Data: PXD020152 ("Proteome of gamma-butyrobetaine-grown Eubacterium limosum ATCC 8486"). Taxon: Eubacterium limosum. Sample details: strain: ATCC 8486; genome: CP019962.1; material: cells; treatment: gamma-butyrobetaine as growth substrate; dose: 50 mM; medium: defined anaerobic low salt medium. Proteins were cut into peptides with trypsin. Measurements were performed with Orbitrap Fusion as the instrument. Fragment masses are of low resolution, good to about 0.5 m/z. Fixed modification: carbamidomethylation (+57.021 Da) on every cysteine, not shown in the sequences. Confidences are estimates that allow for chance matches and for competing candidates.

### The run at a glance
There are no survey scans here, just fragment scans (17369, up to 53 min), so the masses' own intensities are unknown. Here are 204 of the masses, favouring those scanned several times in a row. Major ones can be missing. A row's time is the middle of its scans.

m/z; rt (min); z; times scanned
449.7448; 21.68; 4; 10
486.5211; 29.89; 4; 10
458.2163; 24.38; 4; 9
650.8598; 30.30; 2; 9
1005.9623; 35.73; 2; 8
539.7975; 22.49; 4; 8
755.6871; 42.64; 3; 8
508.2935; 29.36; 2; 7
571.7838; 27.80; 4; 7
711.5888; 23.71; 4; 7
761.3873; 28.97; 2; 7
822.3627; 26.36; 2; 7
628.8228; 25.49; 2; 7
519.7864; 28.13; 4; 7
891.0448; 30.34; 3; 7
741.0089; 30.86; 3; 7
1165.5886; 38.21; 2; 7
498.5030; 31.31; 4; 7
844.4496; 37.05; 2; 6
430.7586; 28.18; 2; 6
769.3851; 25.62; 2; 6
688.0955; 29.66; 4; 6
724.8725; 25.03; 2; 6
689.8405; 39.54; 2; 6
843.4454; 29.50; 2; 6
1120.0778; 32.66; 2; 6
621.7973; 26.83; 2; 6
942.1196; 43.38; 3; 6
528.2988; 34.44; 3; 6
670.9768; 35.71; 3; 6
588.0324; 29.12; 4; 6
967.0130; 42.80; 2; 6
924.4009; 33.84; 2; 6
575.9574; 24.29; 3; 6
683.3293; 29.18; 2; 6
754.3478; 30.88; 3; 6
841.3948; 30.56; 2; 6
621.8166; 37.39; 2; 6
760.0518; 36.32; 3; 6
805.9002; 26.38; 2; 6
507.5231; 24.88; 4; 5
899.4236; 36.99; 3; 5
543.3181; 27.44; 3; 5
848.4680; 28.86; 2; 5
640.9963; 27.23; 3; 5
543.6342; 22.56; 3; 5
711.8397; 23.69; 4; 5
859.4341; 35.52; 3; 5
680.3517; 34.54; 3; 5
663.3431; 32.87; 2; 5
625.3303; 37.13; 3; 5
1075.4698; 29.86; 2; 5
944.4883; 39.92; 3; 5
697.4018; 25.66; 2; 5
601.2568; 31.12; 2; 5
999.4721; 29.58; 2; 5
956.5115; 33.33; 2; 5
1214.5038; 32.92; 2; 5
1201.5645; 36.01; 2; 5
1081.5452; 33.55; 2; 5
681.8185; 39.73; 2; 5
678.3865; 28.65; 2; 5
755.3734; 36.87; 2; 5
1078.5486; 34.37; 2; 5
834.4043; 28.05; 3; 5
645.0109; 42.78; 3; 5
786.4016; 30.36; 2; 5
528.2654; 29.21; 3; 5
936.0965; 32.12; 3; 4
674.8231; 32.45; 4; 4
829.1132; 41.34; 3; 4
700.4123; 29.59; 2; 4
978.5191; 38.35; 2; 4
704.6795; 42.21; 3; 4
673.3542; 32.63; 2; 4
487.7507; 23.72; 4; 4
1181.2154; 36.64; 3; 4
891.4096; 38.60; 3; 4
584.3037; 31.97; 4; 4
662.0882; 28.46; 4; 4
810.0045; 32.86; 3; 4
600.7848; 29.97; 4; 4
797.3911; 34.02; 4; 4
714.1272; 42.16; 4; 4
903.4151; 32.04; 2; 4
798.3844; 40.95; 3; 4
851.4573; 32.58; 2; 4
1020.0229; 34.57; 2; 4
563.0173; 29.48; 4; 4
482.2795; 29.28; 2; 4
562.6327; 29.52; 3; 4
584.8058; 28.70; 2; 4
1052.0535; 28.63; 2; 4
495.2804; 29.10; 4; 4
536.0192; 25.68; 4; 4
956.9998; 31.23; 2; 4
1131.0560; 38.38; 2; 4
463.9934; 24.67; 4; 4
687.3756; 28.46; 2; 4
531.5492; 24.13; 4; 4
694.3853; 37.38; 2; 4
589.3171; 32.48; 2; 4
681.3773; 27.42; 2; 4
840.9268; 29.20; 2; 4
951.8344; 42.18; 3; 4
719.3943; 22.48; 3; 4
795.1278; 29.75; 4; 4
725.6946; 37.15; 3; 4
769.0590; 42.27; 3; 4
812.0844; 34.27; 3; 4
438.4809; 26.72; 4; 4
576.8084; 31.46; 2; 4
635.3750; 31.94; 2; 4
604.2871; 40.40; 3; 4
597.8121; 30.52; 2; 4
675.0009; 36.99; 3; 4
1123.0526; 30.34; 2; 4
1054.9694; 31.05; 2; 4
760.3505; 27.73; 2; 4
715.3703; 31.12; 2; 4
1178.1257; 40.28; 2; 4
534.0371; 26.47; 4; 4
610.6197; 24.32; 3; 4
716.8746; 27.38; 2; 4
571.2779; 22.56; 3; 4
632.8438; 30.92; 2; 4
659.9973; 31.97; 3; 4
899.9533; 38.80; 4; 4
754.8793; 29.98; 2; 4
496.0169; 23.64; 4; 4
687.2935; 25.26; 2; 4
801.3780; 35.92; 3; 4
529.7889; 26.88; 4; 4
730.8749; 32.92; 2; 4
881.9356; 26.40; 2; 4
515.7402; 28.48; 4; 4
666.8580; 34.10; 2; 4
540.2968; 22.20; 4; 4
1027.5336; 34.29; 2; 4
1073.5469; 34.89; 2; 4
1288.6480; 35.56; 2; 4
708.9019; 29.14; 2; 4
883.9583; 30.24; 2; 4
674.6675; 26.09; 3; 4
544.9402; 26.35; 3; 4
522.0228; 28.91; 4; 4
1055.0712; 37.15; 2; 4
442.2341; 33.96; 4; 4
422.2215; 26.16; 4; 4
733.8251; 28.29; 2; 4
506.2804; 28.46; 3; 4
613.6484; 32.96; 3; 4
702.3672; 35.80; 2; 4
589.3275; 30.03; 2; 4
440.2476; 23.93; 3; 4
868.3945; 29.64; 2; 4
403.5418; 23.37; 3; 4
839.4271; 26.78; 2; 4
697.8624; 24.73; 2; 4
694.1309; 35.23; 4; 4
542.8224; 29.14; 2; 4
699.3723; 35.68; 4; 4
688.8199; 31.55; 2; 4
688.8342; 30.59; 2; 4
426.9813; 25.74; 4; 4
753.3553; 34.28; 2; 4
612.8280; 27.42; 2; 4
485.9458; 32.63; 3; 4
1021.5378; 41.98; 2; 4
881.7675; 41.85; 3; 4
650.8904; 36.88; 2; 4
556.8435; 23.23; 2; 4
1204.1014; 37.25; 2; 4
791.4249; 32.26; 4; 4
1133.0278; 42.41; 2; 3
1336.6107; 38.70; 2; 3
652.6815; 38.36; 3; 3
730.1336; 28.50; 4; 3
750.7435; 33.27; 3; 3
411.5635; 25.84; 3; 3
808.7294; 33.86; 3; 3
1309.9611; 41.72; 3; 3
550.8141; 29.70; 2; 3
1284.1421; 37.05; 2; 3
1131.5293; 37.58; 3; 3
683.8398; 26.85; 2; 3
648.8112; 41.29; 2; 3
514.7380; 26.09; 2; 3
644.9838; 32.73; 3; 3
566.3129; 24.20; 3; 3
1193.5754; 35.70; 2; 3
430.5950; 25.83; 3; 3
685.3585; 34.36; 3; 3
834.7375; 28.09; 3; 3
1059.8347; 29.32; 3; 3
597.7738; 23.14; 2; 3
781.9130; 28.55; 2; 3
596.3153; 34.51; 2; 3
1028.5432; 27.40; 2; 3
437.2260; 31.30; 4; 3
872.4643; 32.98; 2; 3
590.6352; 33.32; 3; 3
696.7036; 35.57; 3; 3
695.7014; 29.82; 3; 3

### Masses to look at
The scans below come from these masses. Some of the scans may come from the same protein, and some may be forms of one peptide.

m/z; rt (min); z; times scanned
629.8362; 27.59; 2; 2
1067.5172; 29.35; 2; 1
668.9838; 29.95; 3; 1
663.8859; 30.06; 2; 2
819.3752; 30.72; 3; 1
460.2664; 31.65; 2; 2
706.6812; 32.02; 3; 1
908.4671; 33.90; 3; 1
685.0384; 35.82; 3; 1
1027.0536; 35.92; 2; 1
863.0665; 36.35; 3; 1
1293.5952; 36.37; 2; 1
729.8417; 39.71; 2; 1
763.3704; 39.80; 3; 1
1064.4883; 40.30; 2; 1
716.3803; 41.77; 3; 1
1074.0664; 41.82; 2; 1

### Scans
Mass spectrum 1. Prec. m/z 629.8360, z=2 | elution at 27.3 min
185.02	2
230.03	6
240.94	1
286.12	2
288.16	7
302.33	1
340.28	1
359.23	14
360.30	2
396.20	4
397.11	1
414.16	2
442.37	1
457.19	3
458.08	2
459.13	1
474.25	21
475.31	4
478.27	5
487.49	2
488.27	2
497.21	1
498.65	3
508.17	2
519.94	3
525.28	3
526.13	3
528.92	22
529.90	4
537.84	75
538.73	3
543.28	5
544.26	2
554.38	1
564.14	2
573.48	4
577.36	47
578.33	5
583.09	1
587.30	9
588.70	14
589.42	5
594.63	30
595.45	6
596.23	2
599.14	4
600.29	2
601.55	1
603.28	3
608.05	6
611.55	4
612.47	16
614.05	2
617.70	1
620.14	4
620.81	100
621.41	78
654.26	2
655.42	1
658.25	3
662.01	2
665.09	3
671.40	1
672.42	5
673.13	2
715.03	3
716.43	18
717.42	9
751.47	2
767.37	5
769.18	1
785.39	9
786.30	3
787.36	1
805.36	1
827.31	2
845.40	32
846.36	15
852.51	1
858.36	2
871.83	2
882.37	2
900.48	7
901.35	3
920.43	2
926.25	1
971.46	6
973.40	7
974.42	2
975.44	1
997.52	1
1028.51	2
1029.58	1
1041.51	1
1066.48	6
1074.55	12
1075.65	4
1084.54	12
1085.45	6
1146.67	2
Rank 1: LATQEELDAIR
P(correct): 99%
Peak assignments: [(286.12, "b3"), (288.16, "y2"), (359.23, "y3"), (360.30, "y3 iso1"), (396.20, "b4-H2O"), (457.19, "y4-NH3"), (474.25, "y4"), (475.31, "y4 iso1"), (525.28, "b5-H2O"), (528.92, "y9-H2O^2"), (537.84, "y9^2"), (543.28, "b5"), (544.26, "b5 iso1"), (587.30, "y5"), (620.81, "p-H2O^2"), (654.26, "b6-H2O"), (655.42, "b6-H2O iso1"), (672.42, "b6"), (716.43, "y6"), (717.42, "y6 iso1"), (767.37, "b7-H2O"), (785.39, "b7"), (786.30, "b7 iso1"), (845.40, "y7"), (846.36, "y7 iso1"), (882.37, "b8-H2O"), (900.48, "b8"), (901.35, "b8 iso1"), (971.46, "b9"), (973.40, "y8"), (974.42, "y8 iso1"), (1066.48, "b10-H2O"), (1074.55, "y9"), (1075.65, "y9 iso1"), (1084.54, "b10"), (1085.45, "b10 iso1")]

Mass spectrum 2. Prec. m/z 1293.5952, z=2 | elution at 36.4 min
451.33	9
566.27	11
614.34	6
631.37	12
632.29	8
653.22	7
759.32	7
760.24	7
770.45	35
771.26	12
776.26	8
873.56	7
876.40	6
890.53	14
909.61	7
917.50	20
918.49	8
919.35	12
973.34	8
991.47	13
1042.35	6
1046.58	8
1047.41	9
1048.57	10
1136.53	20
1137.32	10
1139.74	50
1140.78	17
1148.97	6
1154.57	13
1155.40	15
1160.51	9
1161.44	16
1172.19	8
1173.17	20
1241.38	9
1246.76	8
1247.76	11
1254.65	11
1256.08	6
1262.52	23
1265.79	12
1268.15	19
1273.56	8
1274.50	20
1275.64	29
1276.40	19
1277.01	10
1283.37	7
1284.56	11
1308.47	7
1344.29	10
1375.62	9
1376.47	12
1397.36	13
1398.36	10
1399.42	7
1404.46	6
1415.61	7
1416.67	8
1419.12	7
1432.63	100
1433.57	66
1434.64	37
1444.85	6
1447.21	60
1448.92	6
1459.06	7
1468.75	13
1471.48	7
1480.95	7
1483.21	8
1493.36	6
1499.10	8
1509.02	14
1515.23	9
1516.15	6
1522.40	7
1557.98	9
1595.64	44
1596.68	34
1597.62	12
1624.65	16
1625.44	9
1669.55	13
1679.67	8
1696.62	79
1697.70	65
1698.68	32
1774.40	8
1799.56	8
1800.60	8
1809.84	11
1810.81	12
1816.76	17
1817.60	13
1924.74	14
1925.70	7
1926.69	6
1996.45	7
Rank 1: IEAYNADITYGTNNEFGFDYLR
P(correct): 99%
Peak assignments: [(451.33, "y3"), (566.27, "y4"), (759.32, "b7-H2O"), (760.24, "b7-NH3"), (770.45, "y6"), (771.26, "y6 iso1"), (890.53, "b8"), (917.50, "y7"), (918.49, "y7 iso1"), (973.34, "b9-H2O"), (991.47, "b9"), (1046.58, "y8 or y18-H2O^2"), (1136.53, "b10-H2O"), (1154.57, "b10"), (1160.51, "y9"), (1274.50, "y10"), (1375.62, "y11"), (1415.61, "y12-NH3"), (1432.63, "y12"), (1433.57, "y12 iso1"), (1595.64, "y13"), (1596.68, "y13 iso1"), (1669.55, "b15"), (1679.67, "y14-NH3"), (1696.62, "y14"), (1697.70, "y14 iso1"), (1809.84, "y15"), (1810.81, "y15 iso1"), (1816.76, "b16"), (1817.60, "b16 iso1"), (1924.74, "y16"), (1925.70, "y16 iso1")]

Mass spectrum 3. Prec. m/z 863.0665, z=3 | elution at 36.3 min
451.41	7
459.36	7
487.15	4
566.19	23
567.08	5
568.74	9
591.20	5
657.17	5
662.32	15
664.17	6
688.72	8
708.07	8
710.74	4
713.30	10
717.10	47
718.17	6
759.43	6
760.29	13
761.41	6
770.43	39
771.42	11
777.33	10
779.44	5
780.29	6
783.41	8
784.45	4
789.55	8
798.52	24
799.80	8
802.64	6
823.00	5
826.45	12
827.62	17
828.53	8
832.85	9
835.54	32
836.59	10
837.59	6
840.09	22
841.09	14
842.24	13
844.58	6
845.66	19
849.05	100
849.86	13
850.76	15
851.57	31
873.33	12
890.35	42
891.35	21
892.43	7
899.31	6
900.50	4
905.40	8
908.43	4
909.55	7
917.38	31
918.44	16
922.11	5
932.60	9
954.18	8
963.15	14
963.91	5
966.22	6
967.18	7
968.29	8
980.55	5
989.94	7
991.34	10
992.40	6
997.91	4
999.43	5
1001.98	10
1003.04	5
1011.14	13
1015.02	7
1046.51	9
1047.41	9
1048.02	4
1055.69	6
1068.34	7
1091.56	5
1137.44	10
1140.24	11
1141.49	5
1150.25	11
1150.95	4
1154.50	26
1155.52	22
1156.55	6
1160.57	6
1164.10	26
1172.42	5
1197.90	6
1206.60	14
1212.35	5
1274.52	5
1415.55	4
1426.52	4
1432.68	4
Rank 1: IEAYNADITYGTNNEFGFDYLR via the M+1 peak
P(correct): 99%
Peak assignments: [(566.19, "y4"), (567.08, "y4 iso1"), (591.20, "b5"), (662.32, "b6"), (688.72, "y11^2"), (713.30, "y5"), (717.10, "y12^2"), (760.29, "b7-NH3"), (761.41, "b7-NH3 iso1"), (770.43, "y6"), (771.42, "y6 iso1"), (777.33, "b7"), (798.52, "y13^2"), (826.45, "b15-H2O^2"), (835.54, "b15^2"), (849.05, "y14^2"), (873.33, "b8-NH3"), (890.35, "b8"), (891.35, "b8 iso1"), (905.40, "y15^2"), (917.38, "y7"), (918.44, "y7 iso1"), (963.15, "y16^2"), (991.34, "b9"), (992.40, "b9 iso1"), (1001.98, "b18-H2O^2"), (1011.14, "b18^2"), (1046.51, "y8"), (1137.44, "b10-NH3 or y19^2"), (1150.25, "b20^2"), (1154.50, "b10"), (1155.52, "b10 iso1"), (1160.57, "y9"), (1206.60, "b21^2"), (1274.52, "y10"), (1426.52, "b13"), (1432.68, "y12")]

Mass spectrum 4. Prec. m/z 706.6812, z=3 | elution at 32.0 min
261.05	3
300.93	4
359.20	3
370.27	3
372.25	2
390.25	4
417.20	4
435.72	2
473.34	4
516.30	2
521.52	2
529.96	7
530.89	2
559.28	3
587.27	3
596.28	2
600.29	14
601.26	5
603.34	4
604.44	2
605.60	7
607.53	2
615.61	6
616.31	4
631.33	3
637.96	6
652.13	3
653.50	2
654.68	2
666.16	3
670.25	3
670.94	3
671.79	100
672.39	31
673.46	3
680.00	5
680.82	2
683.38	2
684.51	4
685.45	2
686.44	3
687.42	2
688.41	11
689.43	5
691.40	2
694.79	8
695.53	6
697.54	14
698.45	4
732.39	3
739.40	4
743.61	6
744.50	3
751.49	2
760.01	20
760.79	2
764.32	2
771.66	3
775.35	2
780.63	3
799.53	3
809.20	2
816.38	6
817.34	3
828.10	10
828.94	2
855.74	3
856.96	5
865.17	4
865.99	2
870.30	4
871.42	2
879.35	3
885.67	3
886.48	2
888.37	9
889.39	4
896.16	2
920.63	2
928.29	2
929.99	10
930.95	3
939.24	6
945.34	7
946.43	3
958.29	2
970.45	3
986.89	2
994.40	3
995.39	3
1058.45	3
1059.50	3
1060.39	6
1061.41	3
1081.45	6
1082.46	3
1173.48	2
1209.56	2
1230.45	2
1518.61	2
Rank 1: IQSMVESIGLDEDTPIENK
P(correct): 99%
Peak assignments: [(261.05, "y2"), (390.25, "y3"), (559.28, "b5"), (600.29, "y5"), (601.26, "y5 iso1"), (670.25, "b6-H2O"), (672.39, "y12^2"), (688.41, "b6"), (689.43, "b6 iso1"), (760.01, "b14^2"), (775.35, "b7"), (816.38, "y7"), (817.34, "y7 iso1"), (888.37, "b8"), (889.39, "b8 iso1"), (1058.45, "b10"), (1059.50, "b10 iso1"), (1060.39, "y9"), (1061.41, "y9 iso1"), (1230.45, "y11"), (1518.61, "b14")]

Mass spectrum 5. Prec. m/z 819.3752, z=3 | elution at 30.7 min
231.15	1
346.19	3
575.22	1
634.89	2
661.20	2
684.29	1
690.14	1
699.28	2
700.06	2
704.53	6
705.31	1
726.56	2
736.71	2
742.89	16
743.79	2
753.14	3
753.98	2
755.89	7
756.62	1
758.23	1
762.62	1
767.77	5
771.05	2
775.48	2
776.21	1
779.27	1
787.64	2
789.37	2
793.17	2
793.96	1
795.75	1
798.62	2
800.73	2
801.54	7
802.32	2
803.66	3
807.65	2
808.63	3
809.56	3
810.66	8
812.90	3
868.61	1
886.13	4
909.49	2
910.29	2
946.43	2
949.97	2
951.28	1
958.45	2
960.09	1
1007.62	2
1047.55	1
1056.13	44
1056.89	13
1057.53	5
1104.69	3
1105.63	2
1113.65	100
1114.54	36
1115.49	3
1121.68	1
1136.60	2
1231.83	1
Rank 1: TEDPDQFIIEYKDDATAGNGEK
P(correct): 90%
Peak assignments: [(346.19, "b3"), (704.53, "y19^3"), (742.89, "y20^3"), (755.89, "y14^2"), (886.13, "y16^2"), (1007.62, "y18^2"), (1056.13, "y19^2"), (1104.69, "y20-H2O^2"), (1113.65, "y20^2")]

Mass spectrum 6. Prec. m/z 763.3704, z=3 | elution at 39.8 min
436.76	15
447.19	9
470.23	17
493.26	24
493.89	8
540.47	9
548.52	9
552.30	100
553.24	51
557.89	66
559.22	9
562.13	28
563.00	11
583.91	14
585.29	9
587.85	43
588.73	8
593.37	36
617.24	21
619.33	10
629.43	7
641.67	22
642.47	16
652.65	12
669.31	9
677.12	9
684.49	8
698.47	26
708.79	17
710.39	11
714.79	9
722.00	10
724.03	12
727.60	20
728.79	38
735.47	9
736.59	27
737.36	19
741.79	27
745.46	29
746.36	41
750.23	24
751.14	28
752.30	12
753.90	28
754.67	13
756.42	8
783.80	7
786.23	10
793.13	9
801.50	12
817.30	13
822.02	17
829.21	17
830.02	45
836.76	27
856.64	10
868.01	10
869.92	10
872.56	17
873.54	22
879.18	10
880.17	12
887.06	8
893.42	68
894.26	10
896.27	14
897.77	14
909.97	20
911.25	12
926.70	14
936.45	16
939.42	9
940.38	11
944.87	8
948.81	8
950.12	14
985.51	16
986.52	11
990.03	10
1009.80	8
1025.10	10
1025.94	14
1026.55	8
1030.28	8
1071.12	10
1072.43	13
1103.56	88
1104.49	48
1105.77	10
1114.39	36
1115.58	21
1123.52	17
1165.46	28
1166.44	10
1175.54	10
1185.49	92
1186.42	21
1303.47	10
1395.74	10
Rank 1: LPFEEGQALEAPIFEFCYK
P(correct): 99%
Peak assignments: [(470.23, "y3"), (493.26, "b9^2"), (552.30, "y8^2"), (557.89, "b10^2"), (587.85, "y9^2"), (593.37, "b11^2"), (617.24, "y4"), (698.47, "b13^2"), (708.79, "y11^2"), (746.36, "y5"), (801.50, "b7"), (893.42, "y6"), (894.26, "y6 iso1"), (909.97, "b16^2"), (985.51, "b9"), (986.52, "b9 iso1"), (990.03, "b17^2"), (1103.56, "y8"), (1104.49, "y8 iso1"), (1185.49, "b11"), (1186.42, "b11 iso1"), (1395.74, "b13")]

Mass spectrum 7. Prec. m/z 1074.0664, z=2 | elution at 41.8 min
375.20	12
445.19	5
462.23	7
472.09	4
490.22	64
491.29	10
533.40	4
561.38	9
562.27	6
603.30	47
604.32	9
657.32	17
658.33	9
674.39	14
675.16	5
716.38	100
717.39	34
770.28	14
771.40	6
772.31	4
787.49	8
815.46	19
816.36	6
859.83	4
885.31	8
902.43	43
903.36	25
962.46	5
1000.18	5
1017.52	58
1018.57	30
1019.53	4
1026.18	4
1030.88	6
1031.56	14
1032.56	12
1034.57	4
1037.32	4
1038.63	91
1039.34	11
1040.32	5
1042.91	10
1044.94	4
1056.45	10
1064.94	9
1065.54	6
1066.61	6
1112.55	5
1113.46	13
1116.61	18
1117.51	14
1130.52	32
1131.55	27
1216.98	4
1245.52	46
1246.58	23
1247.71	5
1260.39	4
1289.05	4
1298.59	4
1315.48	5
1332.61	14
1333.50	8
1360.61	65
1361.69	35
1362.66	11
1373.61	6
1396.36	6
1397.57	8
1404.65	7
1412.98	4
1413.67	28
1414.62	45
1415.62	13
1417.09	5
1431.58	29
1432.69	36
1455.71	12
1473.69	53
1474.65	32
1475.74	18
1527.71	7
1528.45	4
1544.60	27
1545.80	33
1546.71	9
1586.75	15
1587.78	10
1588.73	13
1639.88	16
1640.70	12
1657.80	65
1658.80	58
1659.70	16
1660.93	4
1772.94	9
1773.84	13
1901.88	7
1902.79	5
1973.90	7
Rank 1: VLNYAIIDEVDSVLIDEAR
P(correct): 99%
Peak assignments: [(375.20, "y3"), (462.23, "a4"), (490.22, "y4 or b4"), (533.40, "a5"), (561.38, "b5"), (603.30, "y5"), (604.32, "y5 iso1"), (657.32, "b6-NH3"), (658.33, "b6-NH3 iso1"), (674.39, "b6"), (716.38, "y6"), (717.39, "y6 iso1"), (770.28, "b7-NH3"), (771.40, "b7-NH3 iso1"), (787.49, "b7"), (815.46, "y7"), (816.36, "y7 iso1"), (885.31, "y8-NH3 or b8-NH3"), (902.43, "y8 or b8"), (1017.52, "y9"), (1018.57, "y9 iso1"), (1031.56, "b9"), (1064.94, "p-H2O^2"), (1112.55, "b10-H2O"), (1113.46, "b10-NH3"), (1116.61, "y10"), (1117.51, "y10 iso1"), (1130.52, "b10"), (1131.55, "b10 iso1"), (1245.52, "y11"), (1246.58, "y11 iso1"), (1332.61, "b12"), (1333.50, "b12 iso1"), (1360.61, "y12"), (1361.69, "y12 iso1"), (1413.67, "b13-H2O"), (1414.62, "b13-NH3"), (1415.62, "b13-NH3 iso1"), (1431.58, "b13"), (1455.71, "y13-H2O"), (1473.69, "y13"), (1474.65, "y13 iso1"), (1527.71, "b14-NH3"), (1586.75, "y14"), (1587.78, "y14 iso1"), (1639.88, "b15-H2O"), (1640.70, "b15-H2O iso1"), (1657.80, "y15"), (1658.80, "y15 iso1"), (1772.94, "b16"), (1901.88, "b17"), (1902.79, "b17 iso1")]

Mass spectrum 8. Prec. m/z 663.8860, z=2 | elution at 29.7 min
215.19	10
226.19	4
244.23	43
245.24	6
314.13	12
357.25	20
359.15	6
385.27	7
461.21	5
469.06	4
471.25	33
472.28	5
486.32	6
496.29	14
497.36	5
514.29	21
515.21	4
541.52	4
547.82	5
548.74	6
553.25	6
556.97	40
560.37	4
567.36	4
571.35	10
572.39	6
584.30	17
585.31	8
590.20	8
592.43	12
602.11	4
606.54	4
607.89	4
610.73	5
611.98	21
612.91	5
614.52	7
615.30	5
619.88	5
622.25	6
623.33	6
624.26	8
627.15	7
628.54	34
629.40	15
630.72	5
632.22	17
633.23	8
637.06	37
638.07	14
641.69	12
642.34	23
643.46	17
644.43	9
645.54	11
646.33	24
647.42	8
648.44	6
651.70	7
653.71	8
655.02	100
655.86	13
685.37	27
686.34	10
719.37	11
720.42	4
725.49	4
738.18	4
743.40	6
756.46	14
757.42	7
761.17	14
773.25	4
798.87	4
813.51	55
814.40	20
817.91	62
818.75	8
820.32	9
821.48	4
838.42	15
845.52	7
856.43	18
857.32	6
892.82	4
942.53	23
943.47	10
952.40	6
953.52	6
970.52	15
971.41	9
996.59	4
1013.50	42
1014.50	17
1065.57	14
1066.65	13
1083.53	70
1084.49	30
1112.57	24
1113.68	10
Rank 1: TLVAEGATLNLPK
P(correct): 99%
Peak assignments: [(215.19, "b2"), (226.19, "y2-H2O"), (244.23, "y2"), (314.13, "b3"), (357.25, "y3"), (385.27, "b4"), (471.25, "y4"), (472.28, "y4 iso1"), (486.32, "a5"), (496.29, "b5-H2O"), (497.36, "b5-H2O iso1"), (514.29, "b5"), (515.21, "b5 iso1"), (553.25, "b6-H2O"), (556.97, "y11^2"), (567.36, "y5-NH3"), (571.35, "b6"), (584.30, "y5"), (585.31, "y5 iso1"), (624.26, "b7-H2O"), (642.34, "b7"), (655.02, "p-H2O^2"), (685.37, "y6"), (686.34, "y6 iso1"), (743.40, "b8"), (756.46, "y7"), (757.42, "y7 iso1"), (813.51, "y8"), (814.40, "y8 iso1"), (838.42, "b9-H2O"), (856.43, "b9"), (857.32, "b9 iso1"), (942.53, "y9"), (943.47, "y9 iso1"), (952.40, "b10-H2O"), (953.52, "b10-NH3"), (970.52, "b10"), (971.41, "b10 iso1"), (996.59, "y10-NH3"), (1013.50, "y10"), (1014.50, "y10 iso1"), (1065.57, "b11-H2O"), (1083.53, "b11"), (1084.49, "b11 iso1"), (1112.57, "y11"), (1113.68, "y11 iso1")]

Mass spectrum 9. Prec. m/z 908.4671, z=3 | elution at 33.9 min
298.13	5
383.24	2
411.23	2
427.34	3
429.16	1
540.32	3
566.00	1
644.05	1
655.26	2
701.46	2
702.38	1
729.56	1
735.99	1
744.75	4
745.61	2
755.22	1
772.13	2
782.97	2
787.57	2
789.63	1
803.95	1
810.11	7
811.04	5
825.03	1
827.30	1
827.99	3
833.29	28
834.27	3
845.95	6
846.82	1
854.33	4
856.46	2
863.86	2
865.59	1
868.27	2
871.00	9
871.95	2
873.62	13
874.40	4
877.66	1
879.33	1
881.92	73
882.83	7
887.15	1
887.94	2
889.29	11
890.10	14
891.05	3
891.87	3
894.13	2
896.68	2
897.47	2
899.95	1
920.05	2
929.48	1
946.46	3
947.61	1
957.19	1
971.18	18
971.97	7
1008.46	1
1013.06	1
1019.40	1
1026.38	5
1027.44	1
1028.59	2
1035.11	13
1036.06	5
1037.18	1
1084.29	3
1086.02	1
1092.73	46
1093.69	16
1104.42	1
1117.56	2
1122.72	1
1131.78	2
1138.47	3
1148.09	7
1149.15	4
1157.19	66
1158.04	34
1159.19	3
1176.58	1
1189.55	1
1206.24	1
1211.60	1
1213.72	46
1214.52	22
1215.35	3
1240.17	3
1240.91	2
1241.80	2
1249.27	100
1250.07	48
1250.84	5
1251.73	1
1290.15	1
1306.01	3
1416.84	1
Rank 1: ILALEDQYSAMSDEELKNQTALLK
P(correct): 99%
Peak assignments: [(298.13, "b3"), (411.23, "b4"), (540.32, "b5"), (744.75, "y13^2"), (833.29, "y22^3"), (845.95, "y15^2"), (871.00, "y23^3"), (889.29, "y16^2"), (946.46, "b8"), (947.61, "b8 iso1"), (971.18, "y17^2"), (1035.11, "y18^2"), (1092.73, "y19^2"), (1148.09, "y20-H2O^2"), (1157.19, "y20^2"), (1213.72, "y21^2"), (1240.17, "y22-H2O^2"), (1249.27, "y22^2")]

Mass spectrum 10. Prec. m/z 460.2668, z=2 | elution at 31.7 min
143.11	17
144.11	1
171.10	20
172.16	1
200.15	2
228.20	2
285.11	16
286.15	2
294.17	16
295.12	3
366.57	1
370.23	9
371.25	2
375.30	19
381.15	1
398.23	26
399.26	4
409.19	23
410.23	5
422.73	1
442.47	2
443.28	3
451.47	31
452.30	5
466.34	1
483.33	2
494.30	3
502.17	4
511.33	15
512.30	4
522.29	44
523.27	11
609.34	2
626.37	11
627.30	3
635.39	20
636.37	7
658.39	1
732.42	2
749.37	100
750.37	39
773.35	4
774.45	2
Rank 1: GINLIDFK
P(correct): 99%
Peak assignments: [(143.11, "a2"), (171.10, "b2"), (285.11, "b3"), (294.17, "y2"), (370.23, "a4"), (375.30, "y6^2"), (398.23, "b4"), (399.26, "b4 iso1"), (409.19, "y3"), (410.23, "y3 iso1"), (451.47, "p-H2O^2"), (494.30, "b5-NH3"), (511.33, "b5"), (512.30, "b5 iso1"), (522.29, "y4"), (523.27, "y4 iso1"), (626.37, "b6"), (627.30, "b6 iso1"), (635.39, "y5"), (636.37, "y5 iso1"), (749.37, "y6"), (750.37, "y6 iso1"), (773.35, "b7"), (774.45, "b7 iso1")]

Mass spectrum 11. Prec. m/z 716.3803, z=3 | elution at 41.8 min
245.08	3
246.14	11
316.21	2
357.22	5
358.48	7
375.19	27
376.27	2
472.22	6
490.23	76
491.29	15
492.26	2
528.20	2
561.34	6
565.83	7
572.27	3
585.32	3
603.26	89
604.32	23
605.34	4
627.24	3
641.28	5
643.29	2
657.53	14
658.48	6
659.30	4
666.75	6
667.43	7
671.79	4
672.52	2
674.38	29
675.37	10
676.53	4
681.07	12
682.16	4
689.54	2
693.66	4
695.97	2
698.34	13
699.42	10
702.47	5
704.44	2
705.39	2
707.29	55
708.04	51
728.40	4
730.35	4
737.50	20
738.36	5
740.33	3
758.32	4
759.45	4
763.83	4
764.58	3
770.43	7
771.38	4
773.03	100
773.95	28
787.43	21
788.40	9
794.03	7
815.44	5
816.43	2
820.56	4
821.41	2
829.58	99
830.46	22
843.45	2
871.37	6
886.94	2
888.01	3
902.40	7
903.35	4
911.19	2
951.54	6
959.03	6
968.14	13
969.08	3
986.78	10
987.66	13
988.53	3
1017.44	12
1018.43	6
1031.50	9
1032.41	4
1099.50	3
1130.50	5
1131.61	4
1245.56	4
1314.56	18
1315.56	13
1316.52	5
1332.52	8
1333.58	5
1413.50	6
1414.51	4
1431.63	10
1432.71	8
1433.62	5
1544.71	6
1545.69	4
The same neutral mass as scan 7, at another charge and at about the same time. Recurring here: scan 7's b7, b9, b10, b13, y3, y5, y7 and y9.
Rank 1: VLNYAIIDEVDSVLIDEAR
P(correct): 99%
Peak assignments: [(246.14, "y2"), (357.22, "y3-H2O"), (375.19, "y3"), (376.27, "y3 iso1"), (490.23, "y4 or b4"), (561.34, "b5"), (565.83, "b10^2"), (585.32, "y5-H2O"), (603.26, "y5"), (604.32, "y5 iso1"), (674.38, "b6"), (675.37, "b6 iso1"), (681.07, "y12^2"), (698.34, "y6-H2O"), (707.29, "b13-H2O^2"), (737.50, "y13^2"), (770.43, "b7-NH3"), (771.38, "b7-NH3 iso1"), (773.03, "b14^2"), (787.43, "b7"), (788.40, "b7 iso1"), (794.03, "y14^2"), (815.44, "y7"), (816.43, "y7 iso1"), (829.58, "y15^2 or b15^2"), (886.94, "b16^2"), (951.54, "b17^2"), (968.14, "y17^2"), (986.78, "b18^2"), (1017.44, "y9"), (1018.43, "y9 iso1"), (1031.50, "b9"), (1032.41, "b9 iso1"), (1130.50, "b10"), (1131.61, "b10 iso1"), (1314.56, "b12-H2O"), (1315.56, "b12-H2O iso1"), (1431.63, "b13"), (1432.71, "b13 iso1"), (1544.71, "b14"), (1545.69, "b14 iso1")]

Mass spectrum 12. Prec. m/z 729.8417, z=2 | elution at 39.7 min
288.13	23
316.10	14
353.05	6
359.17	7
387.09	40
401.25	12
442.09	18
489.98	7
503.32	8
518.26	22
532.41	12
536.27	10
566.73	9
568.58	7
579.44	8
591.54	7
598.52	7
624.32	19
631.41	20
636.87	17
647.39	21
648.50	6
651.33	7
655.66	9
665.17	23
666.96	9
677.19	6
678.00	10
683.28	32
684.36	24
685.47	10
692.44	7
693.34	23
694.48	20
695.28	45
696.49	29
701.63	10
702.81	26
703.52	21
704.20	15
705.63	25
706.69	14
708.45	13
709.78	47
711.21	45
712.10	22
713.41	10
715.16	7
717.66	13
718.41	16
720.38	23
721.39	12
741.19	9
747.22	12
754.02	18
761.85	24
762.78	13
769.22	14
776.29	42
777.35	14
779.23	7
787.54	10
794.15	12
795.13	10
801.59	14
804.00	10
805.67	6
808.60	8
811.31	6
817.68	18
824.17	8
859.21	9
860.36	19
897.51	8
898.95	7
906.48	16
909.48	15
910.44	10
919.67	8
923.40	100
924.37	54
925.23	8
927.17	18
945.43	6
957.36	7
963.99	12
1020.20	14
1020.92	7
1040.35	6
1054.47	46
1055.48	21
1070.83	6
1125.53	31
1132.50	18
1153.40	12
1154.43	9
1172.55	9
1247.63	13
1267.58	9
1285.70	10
Rank 1: EGFAMFEDMILR
P(correct): 99%
Peak assignments: [(288.13, "y2"), (316.10, "b3-H2O"), (387.09, "b4-H2O"), (401.25, "y3"), (518.26, "b5-H2O"), (532.41, "y4"), (536.27, "b5"), (636.87, "y10^2"), (647.39, "y5"), (648.50, "y5 iso1"), (665.17, "b6-H2O or y11^2"), (683.28, "b6"), (776.29, "y6"), (777.35, "y6 iso1"), (923.40, "y7"), (924.37, "y7 iso1"), (1040.35, "b9-H2O"), (1054.47, "y8"), (1055.48, "y8 iso1"), (1125.53, "y9"), (1153.40, "b10-H2O"), (1154.43, "b10-H2O iso1")]

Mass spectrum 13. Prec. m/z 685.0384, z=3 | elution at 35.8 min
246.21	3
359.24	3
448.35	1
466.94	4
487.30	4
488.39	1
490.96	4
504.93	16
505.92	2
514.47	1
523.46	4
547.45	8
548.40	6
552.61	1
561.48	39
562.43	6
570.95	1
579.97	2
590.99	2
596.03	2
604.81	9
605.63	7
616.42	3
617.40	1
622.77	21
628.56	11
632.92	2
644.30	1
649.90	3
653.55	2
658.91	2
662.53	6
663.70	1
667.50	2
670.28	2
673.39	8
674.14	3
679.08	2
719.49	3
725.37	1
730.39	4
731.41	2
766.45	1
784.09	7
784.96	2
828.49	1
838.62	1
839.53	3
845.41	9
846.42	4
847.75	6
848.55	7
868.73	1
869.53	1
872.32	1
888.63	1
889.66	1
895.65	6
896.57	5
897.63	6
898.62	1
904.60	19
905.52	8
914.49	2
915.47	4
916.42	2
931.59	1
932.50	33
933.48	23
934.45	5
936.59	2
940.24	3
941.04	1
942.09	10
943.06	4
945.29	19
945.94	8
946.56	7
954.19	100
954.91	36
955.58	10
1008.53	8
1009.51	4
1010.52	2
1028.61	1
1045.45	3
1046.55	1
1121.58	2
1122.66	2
Rank 1: GIPTHFIELLSDNEQLVK
P(correct): 99%
Peak assignments: [(246.21, "y2"), (359.24, "y3"), (487.30, "y4"), (488.39, "y4 iso1"), (504.93, "b9^2"), (523.46, "y9^2"), (561.48, "b10^2"), (579.97, "y10^2"), (604.81, "b11^2"), (616.42, "y5"), (617.40, "y5 iso1"), (628.56, "y16^3"), (662.53, "b12^2"), (719.49, "b13^2"), (730.39, "y6"), (731.41, "y6 iso1"), (784.09, "b14^2"), (845.41, "y7"), (846.42, "y7 iso1"), (904.60, "b16^2"), (914.49, "y8-H2O"), (915.47, "y8-NH3"), (916.42, "y8-NH3 iso1"), (932.50, "y8"), (933.48, "y8 iso1"), (942.09, "y16^2"), (945.29, "b17-H2O^2"), (954.19, "b17^2"), (1008.53, "b9"), (1009.51, "b9 iso1"), (1045.45, "y9"), (1046.55, "y9 iso1"), (1121.58, "b10"), (1122.66, "b10 iso1")]

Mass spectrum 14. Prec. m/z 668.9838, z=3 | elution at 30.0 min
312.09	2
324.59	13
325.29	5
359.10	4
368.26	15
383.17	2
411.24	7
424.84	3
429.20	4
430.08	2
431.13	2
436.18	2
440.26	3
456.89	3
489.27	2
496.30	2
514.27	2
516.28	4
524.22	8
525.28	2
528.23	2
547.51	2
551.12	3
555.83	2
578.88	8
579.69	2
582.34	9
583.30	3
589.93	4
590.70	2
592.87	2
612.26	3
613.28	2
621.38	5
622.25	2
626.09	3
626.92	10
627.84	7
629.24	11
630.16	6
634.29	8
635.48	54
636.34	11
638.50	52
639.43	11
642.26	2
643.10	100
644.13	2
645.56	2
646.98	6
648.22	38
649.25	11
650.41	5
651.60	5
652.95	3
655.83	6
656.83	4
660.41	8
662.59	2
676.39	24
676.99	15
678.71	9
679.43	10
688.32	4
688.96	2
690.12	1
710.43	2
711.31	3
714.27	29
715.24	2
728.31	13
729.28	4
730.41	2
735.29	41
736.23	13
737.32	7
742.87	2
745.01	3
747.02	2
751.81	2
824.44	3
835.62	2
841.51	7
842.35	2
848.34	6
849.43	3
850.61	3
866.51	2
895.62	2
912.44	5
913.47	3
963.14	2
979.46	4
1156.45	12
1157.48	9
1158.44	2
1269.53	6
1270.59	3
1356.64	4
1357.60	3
Rank 1: TNDGQIVLADEISPDTCR via the M+1 peak
P(correct): 99%
Peak assignments: [(324.59, "y5^2"), (368.26, "y6^2"), (456.89, "b9^2"), (516.28, "b5"), (551.12, "y4"), (578.88, "b11^2"), (582.34, "y10^2"), (612.26, "b6-NH3"), (629.24, "b6"), (630.16, "b6 iso1"), (635.48, "b12^2"), (638.50, "y11^2"), (648.22, "y5"), (649.25, "y5 iso1"), (678.71, "b13^2"), (688.32, "y12^2"), (711.31, "b7-NH3"), (728.31, "b7"), (729.28, "b7 iso1"), (735.29, "y6"), (736.23, "y6 iso1"), (745.01, "y13^2"), (824.44, "b8-NH3"), (841.51, "b8"), (842.35, "b8 iso1"), (848.34, "y7"), (849.43, "y7 iso1"), (912.44, "b9"), (913.47, "b9 iso1"), (1156.45, "b11"), (1157.48, "b11 iso1"), (1269.53, "b12"), (1270.59, "b12 iso1"), (1356.64, "b13")]

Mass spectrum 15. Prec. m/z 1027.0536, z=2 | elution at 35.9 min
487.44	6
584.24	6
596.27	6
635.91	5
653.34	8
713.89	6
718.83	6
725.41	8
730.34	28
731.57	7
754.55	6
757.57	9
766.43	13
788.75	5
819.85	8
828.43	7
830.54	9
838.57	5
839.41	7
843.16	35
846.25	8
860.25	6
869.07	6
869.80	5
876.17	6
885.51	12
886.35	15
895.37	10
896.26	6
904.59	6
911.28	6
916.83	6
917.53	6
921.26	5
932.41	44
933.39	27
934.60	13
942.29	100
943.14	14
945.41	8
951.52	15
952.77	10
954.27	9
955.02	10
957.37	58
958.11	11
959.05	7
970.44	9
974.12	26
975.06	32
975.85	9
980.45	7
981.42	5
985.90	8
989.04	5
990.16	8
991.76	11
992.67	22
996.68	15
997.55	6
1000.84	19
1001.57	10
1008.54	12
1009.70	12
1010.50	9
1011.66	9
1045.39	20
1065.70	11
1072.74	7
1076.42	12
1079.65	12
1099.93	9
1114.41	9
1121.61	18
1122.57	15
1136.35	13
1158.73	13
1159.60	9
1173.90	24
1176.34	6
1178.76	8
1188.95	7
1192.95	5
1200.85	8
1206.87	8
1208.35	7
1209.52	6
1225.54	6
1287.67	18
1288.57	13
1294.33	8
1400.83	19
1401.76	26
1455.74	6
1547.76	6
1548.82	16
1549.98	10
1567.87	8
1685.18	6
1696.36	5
Same neutral mass as scan 13, in a different charge state and at about the same time. Shared peaks include scan 13's b9, b10, y4, y6, y8, y9 and y16^2.
Rank 1: GIPTHFIELLSDNEQLVK
P(correct): 99%
Peak assignments: [(487.44, "y4"), (653.34, "b6"), (730.34, "y6"), (766.43, "b7"), (828.43, "y7-NH3"), (843.16, "y14^2"), (895.37, "b8"), (896.26, "b8 iso1"), (932.41, "y8"), (933.39, "y8 iso1"), (942.29, "y16^2"), (1008.54, "b9"), (1045.39, "y9"), (1121.61, "b10"), (1122.57, "b10 iso1"), (1158.73, "y10"), (1159.60, "y10 iso1"), (1287.67, "y11"), (1288.57, "y11 iso1"), (1400.83, "y12"), (1547.76, "y13"), (1548.82, "b14-H2O"), (1549.98, "b14-H2O iso1")]

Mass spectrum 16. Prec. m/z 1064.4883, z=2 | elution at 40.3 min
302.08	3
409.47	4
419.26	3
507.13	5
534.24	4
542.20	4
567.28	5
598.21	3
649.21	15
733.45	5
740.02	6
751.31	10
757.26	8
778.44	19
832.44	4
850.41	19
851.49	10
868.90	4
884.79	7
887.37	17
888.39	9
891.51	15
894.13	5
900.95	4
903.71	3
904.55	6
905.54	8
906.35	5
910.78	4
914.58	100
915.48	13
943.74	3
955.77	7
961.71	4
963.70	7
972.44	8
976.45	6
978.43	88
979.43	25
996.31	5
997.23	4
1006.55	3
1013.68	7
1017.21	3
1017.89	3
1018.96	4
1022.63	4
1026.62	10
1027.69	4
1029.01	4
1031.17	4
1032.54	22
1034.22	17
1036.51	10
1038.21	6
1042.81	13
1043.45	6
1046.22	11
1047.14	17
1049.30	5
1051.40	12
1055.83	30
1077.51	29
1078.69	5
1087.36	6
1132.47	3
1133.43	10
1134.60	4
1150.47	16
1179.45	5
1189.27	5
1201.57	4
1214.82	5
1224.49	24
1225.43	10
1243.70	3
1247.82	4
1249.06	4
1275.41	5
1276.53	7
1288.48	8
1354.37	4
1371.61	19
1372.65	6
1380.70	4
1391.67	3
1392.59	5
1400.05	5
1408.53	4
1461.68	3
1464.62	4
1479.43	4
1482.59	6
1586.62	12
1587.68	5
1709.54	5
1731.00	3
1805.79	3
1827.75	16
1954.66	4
Rank 1: QGDPGSSQFFVSLEDDLMR
P(correct): 99%
Peak assignments: [(419.26, "y3"), (534.24, "y4"), (542.20, "b6"), (649.21, "y5"), (757.26, "b8"), (778.44, "y6"), (887.37, "b9-NH3"), (888.39, "b9-NH3 iso1"), (891.51, "y7"), (914.58, "y16^2"), (978.43, "y8"), (979.43, "y8 iso1"), (1051.40, "b10"), (1077.51, "y9"), (1078.69, "y9 iso1"), (1132.47, "b11-H2O"), (1133.43, "b11-NH3"), (1134.60, "b11-NH3 iso1"), (1150.47, "b11"), (1224.49, "y10"), (1225.43, "y10 iso1"), (1371.61, "y11"), (1372.65, "y11 iso1"), (1461.68, "b14-H2O"), (1482.59, "y12-NH3"), (1586.62, "y13"), (1587.68, "y13 iso1"), (1709.54, "b16"), (1805.79, "b17-NH3"), (1827.75, "y16")]

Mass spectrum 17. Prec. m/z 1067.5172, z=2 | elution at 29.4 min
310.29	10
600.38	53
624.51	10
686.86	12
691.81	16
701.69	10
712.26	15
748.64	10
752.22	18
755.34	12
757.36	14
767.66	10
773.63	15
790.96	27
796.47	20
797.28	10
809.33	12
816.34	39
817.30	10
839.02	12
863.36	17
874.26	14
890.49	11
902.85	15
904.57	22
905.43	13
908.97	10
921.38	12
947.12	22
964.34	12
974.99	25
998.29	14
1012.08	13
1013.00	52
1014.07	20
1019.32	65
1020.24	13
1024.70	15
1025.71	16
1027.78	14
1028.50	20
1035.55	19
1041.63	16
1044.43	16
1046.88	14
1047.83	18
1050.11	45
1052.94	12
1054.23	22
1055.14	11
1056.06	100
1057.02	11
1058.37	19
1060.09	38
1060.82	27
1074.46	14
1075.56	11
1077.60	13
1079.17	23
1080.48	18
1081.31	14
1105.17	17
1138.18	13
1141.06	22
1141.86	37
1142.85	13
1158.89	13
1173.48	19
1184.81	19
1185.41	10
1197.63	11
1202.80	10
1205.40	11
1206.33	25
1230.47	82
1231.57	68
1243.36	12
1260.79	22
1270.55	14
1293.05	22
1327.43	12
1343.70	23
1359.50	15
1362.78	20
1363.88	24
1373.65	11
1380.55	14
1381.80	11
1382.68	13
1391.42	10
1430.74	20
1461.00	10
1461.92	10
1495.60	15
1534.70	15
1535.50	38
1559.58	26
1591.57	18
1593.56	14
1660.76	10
Against scan 4, the neutral mass is about 16.00 Da heavier. The peaks in common include scan 4's y5, y7, y9 and y11. Shifted by that mass: that scan's b8 to 904.57, b10 to 1074.46, b14 to 1534.70.
Rank 1: IQSM[Oxidation]VESIGLDEDTPIENK
P(correct): 99%
Peak assignments: [(600.38, "y5"), (816.34, "y7"), (817.30, "y7 iso1"), (904.57, "b8"), (905.43, "b8 iso1"), (947.12, "y17^2"), (1058.37, "p-H2O^2"), (1060.09, "y9"), (1074.46, "b10"), (1075.56, "b10 iso1"), (1173.48, "y10"), (1230.47, "y11"), (1231.57, "y11 iso1"), (1343.70, "y12"), (1430.74, "y13"), (1534.70, "b14"), (1559.58, "y14")]

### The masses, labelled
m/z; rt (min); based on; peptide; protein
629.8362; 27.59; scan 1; LATQEELDAIR; purC
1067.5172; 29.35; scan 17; IQSM[Oxidation]VESIGLDEDTPIENK; secA
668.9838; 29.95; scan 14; TNDGQIVLADEISPDTCR via the M+1 peak; purC
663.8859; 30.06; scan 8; TLVAEGATLNLPK; secA
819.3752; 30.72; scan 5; TEDPDQFIIEYKDDATAGNGEK; purC
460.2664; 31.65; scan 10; GINLIDFK; purC
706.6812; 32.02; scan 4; IQSMVESIGLDEDTPIENK; secA
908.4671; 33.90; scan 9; ILALEDQYSAMSDEELKNQTALLK; secA
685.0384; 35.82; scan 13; GIPTHFIELLSDNEQLVK; purC
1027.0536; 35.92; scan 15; GIPTHFIELLSDNEQLVK; purC
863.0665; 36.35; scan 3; IEAYNADITYGTNNEFGFDYLR via the M+1 peak; secA
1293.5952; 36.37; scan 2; IEAYNADITYGTNNEFGFDYLR; secA
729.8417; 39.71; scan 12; EGFAMFEDMILR; secA
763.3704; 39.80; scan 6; LPFEEGQALEAPIFEFCYK; purC
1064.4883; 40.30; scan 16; QGDPGSSQFFVSLEDDLMR; secA
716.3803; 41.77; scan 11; VLNYAIIDEVDSVLIDEAR; secA
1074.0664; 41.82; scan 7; VLNYAIIDEVDSVLIDEAR; secA

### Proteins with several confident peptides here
- Scans 1, 5, 6, 10, 13, 14 and 15: 6 peptides of Phosphoribosylaminoimidazole-succinocarboxamide synthase (purC, A0AAC9QVI7). These scans cover residues 18-39, 65-82, 105-123, 142-152, 170-177 and 183-200 of its 235 residues.
- Scans 2, 3, 4, 7, 8, 9, 11, 12, 16 and 17: 7 peptides of Protein translocase subunit SecA (secA, A0AAC9QTH6). These scans cover residues 25-48, 164-185, 199-217, 544-562, 569-587, 679-691 and 770-781 of its 851 residues.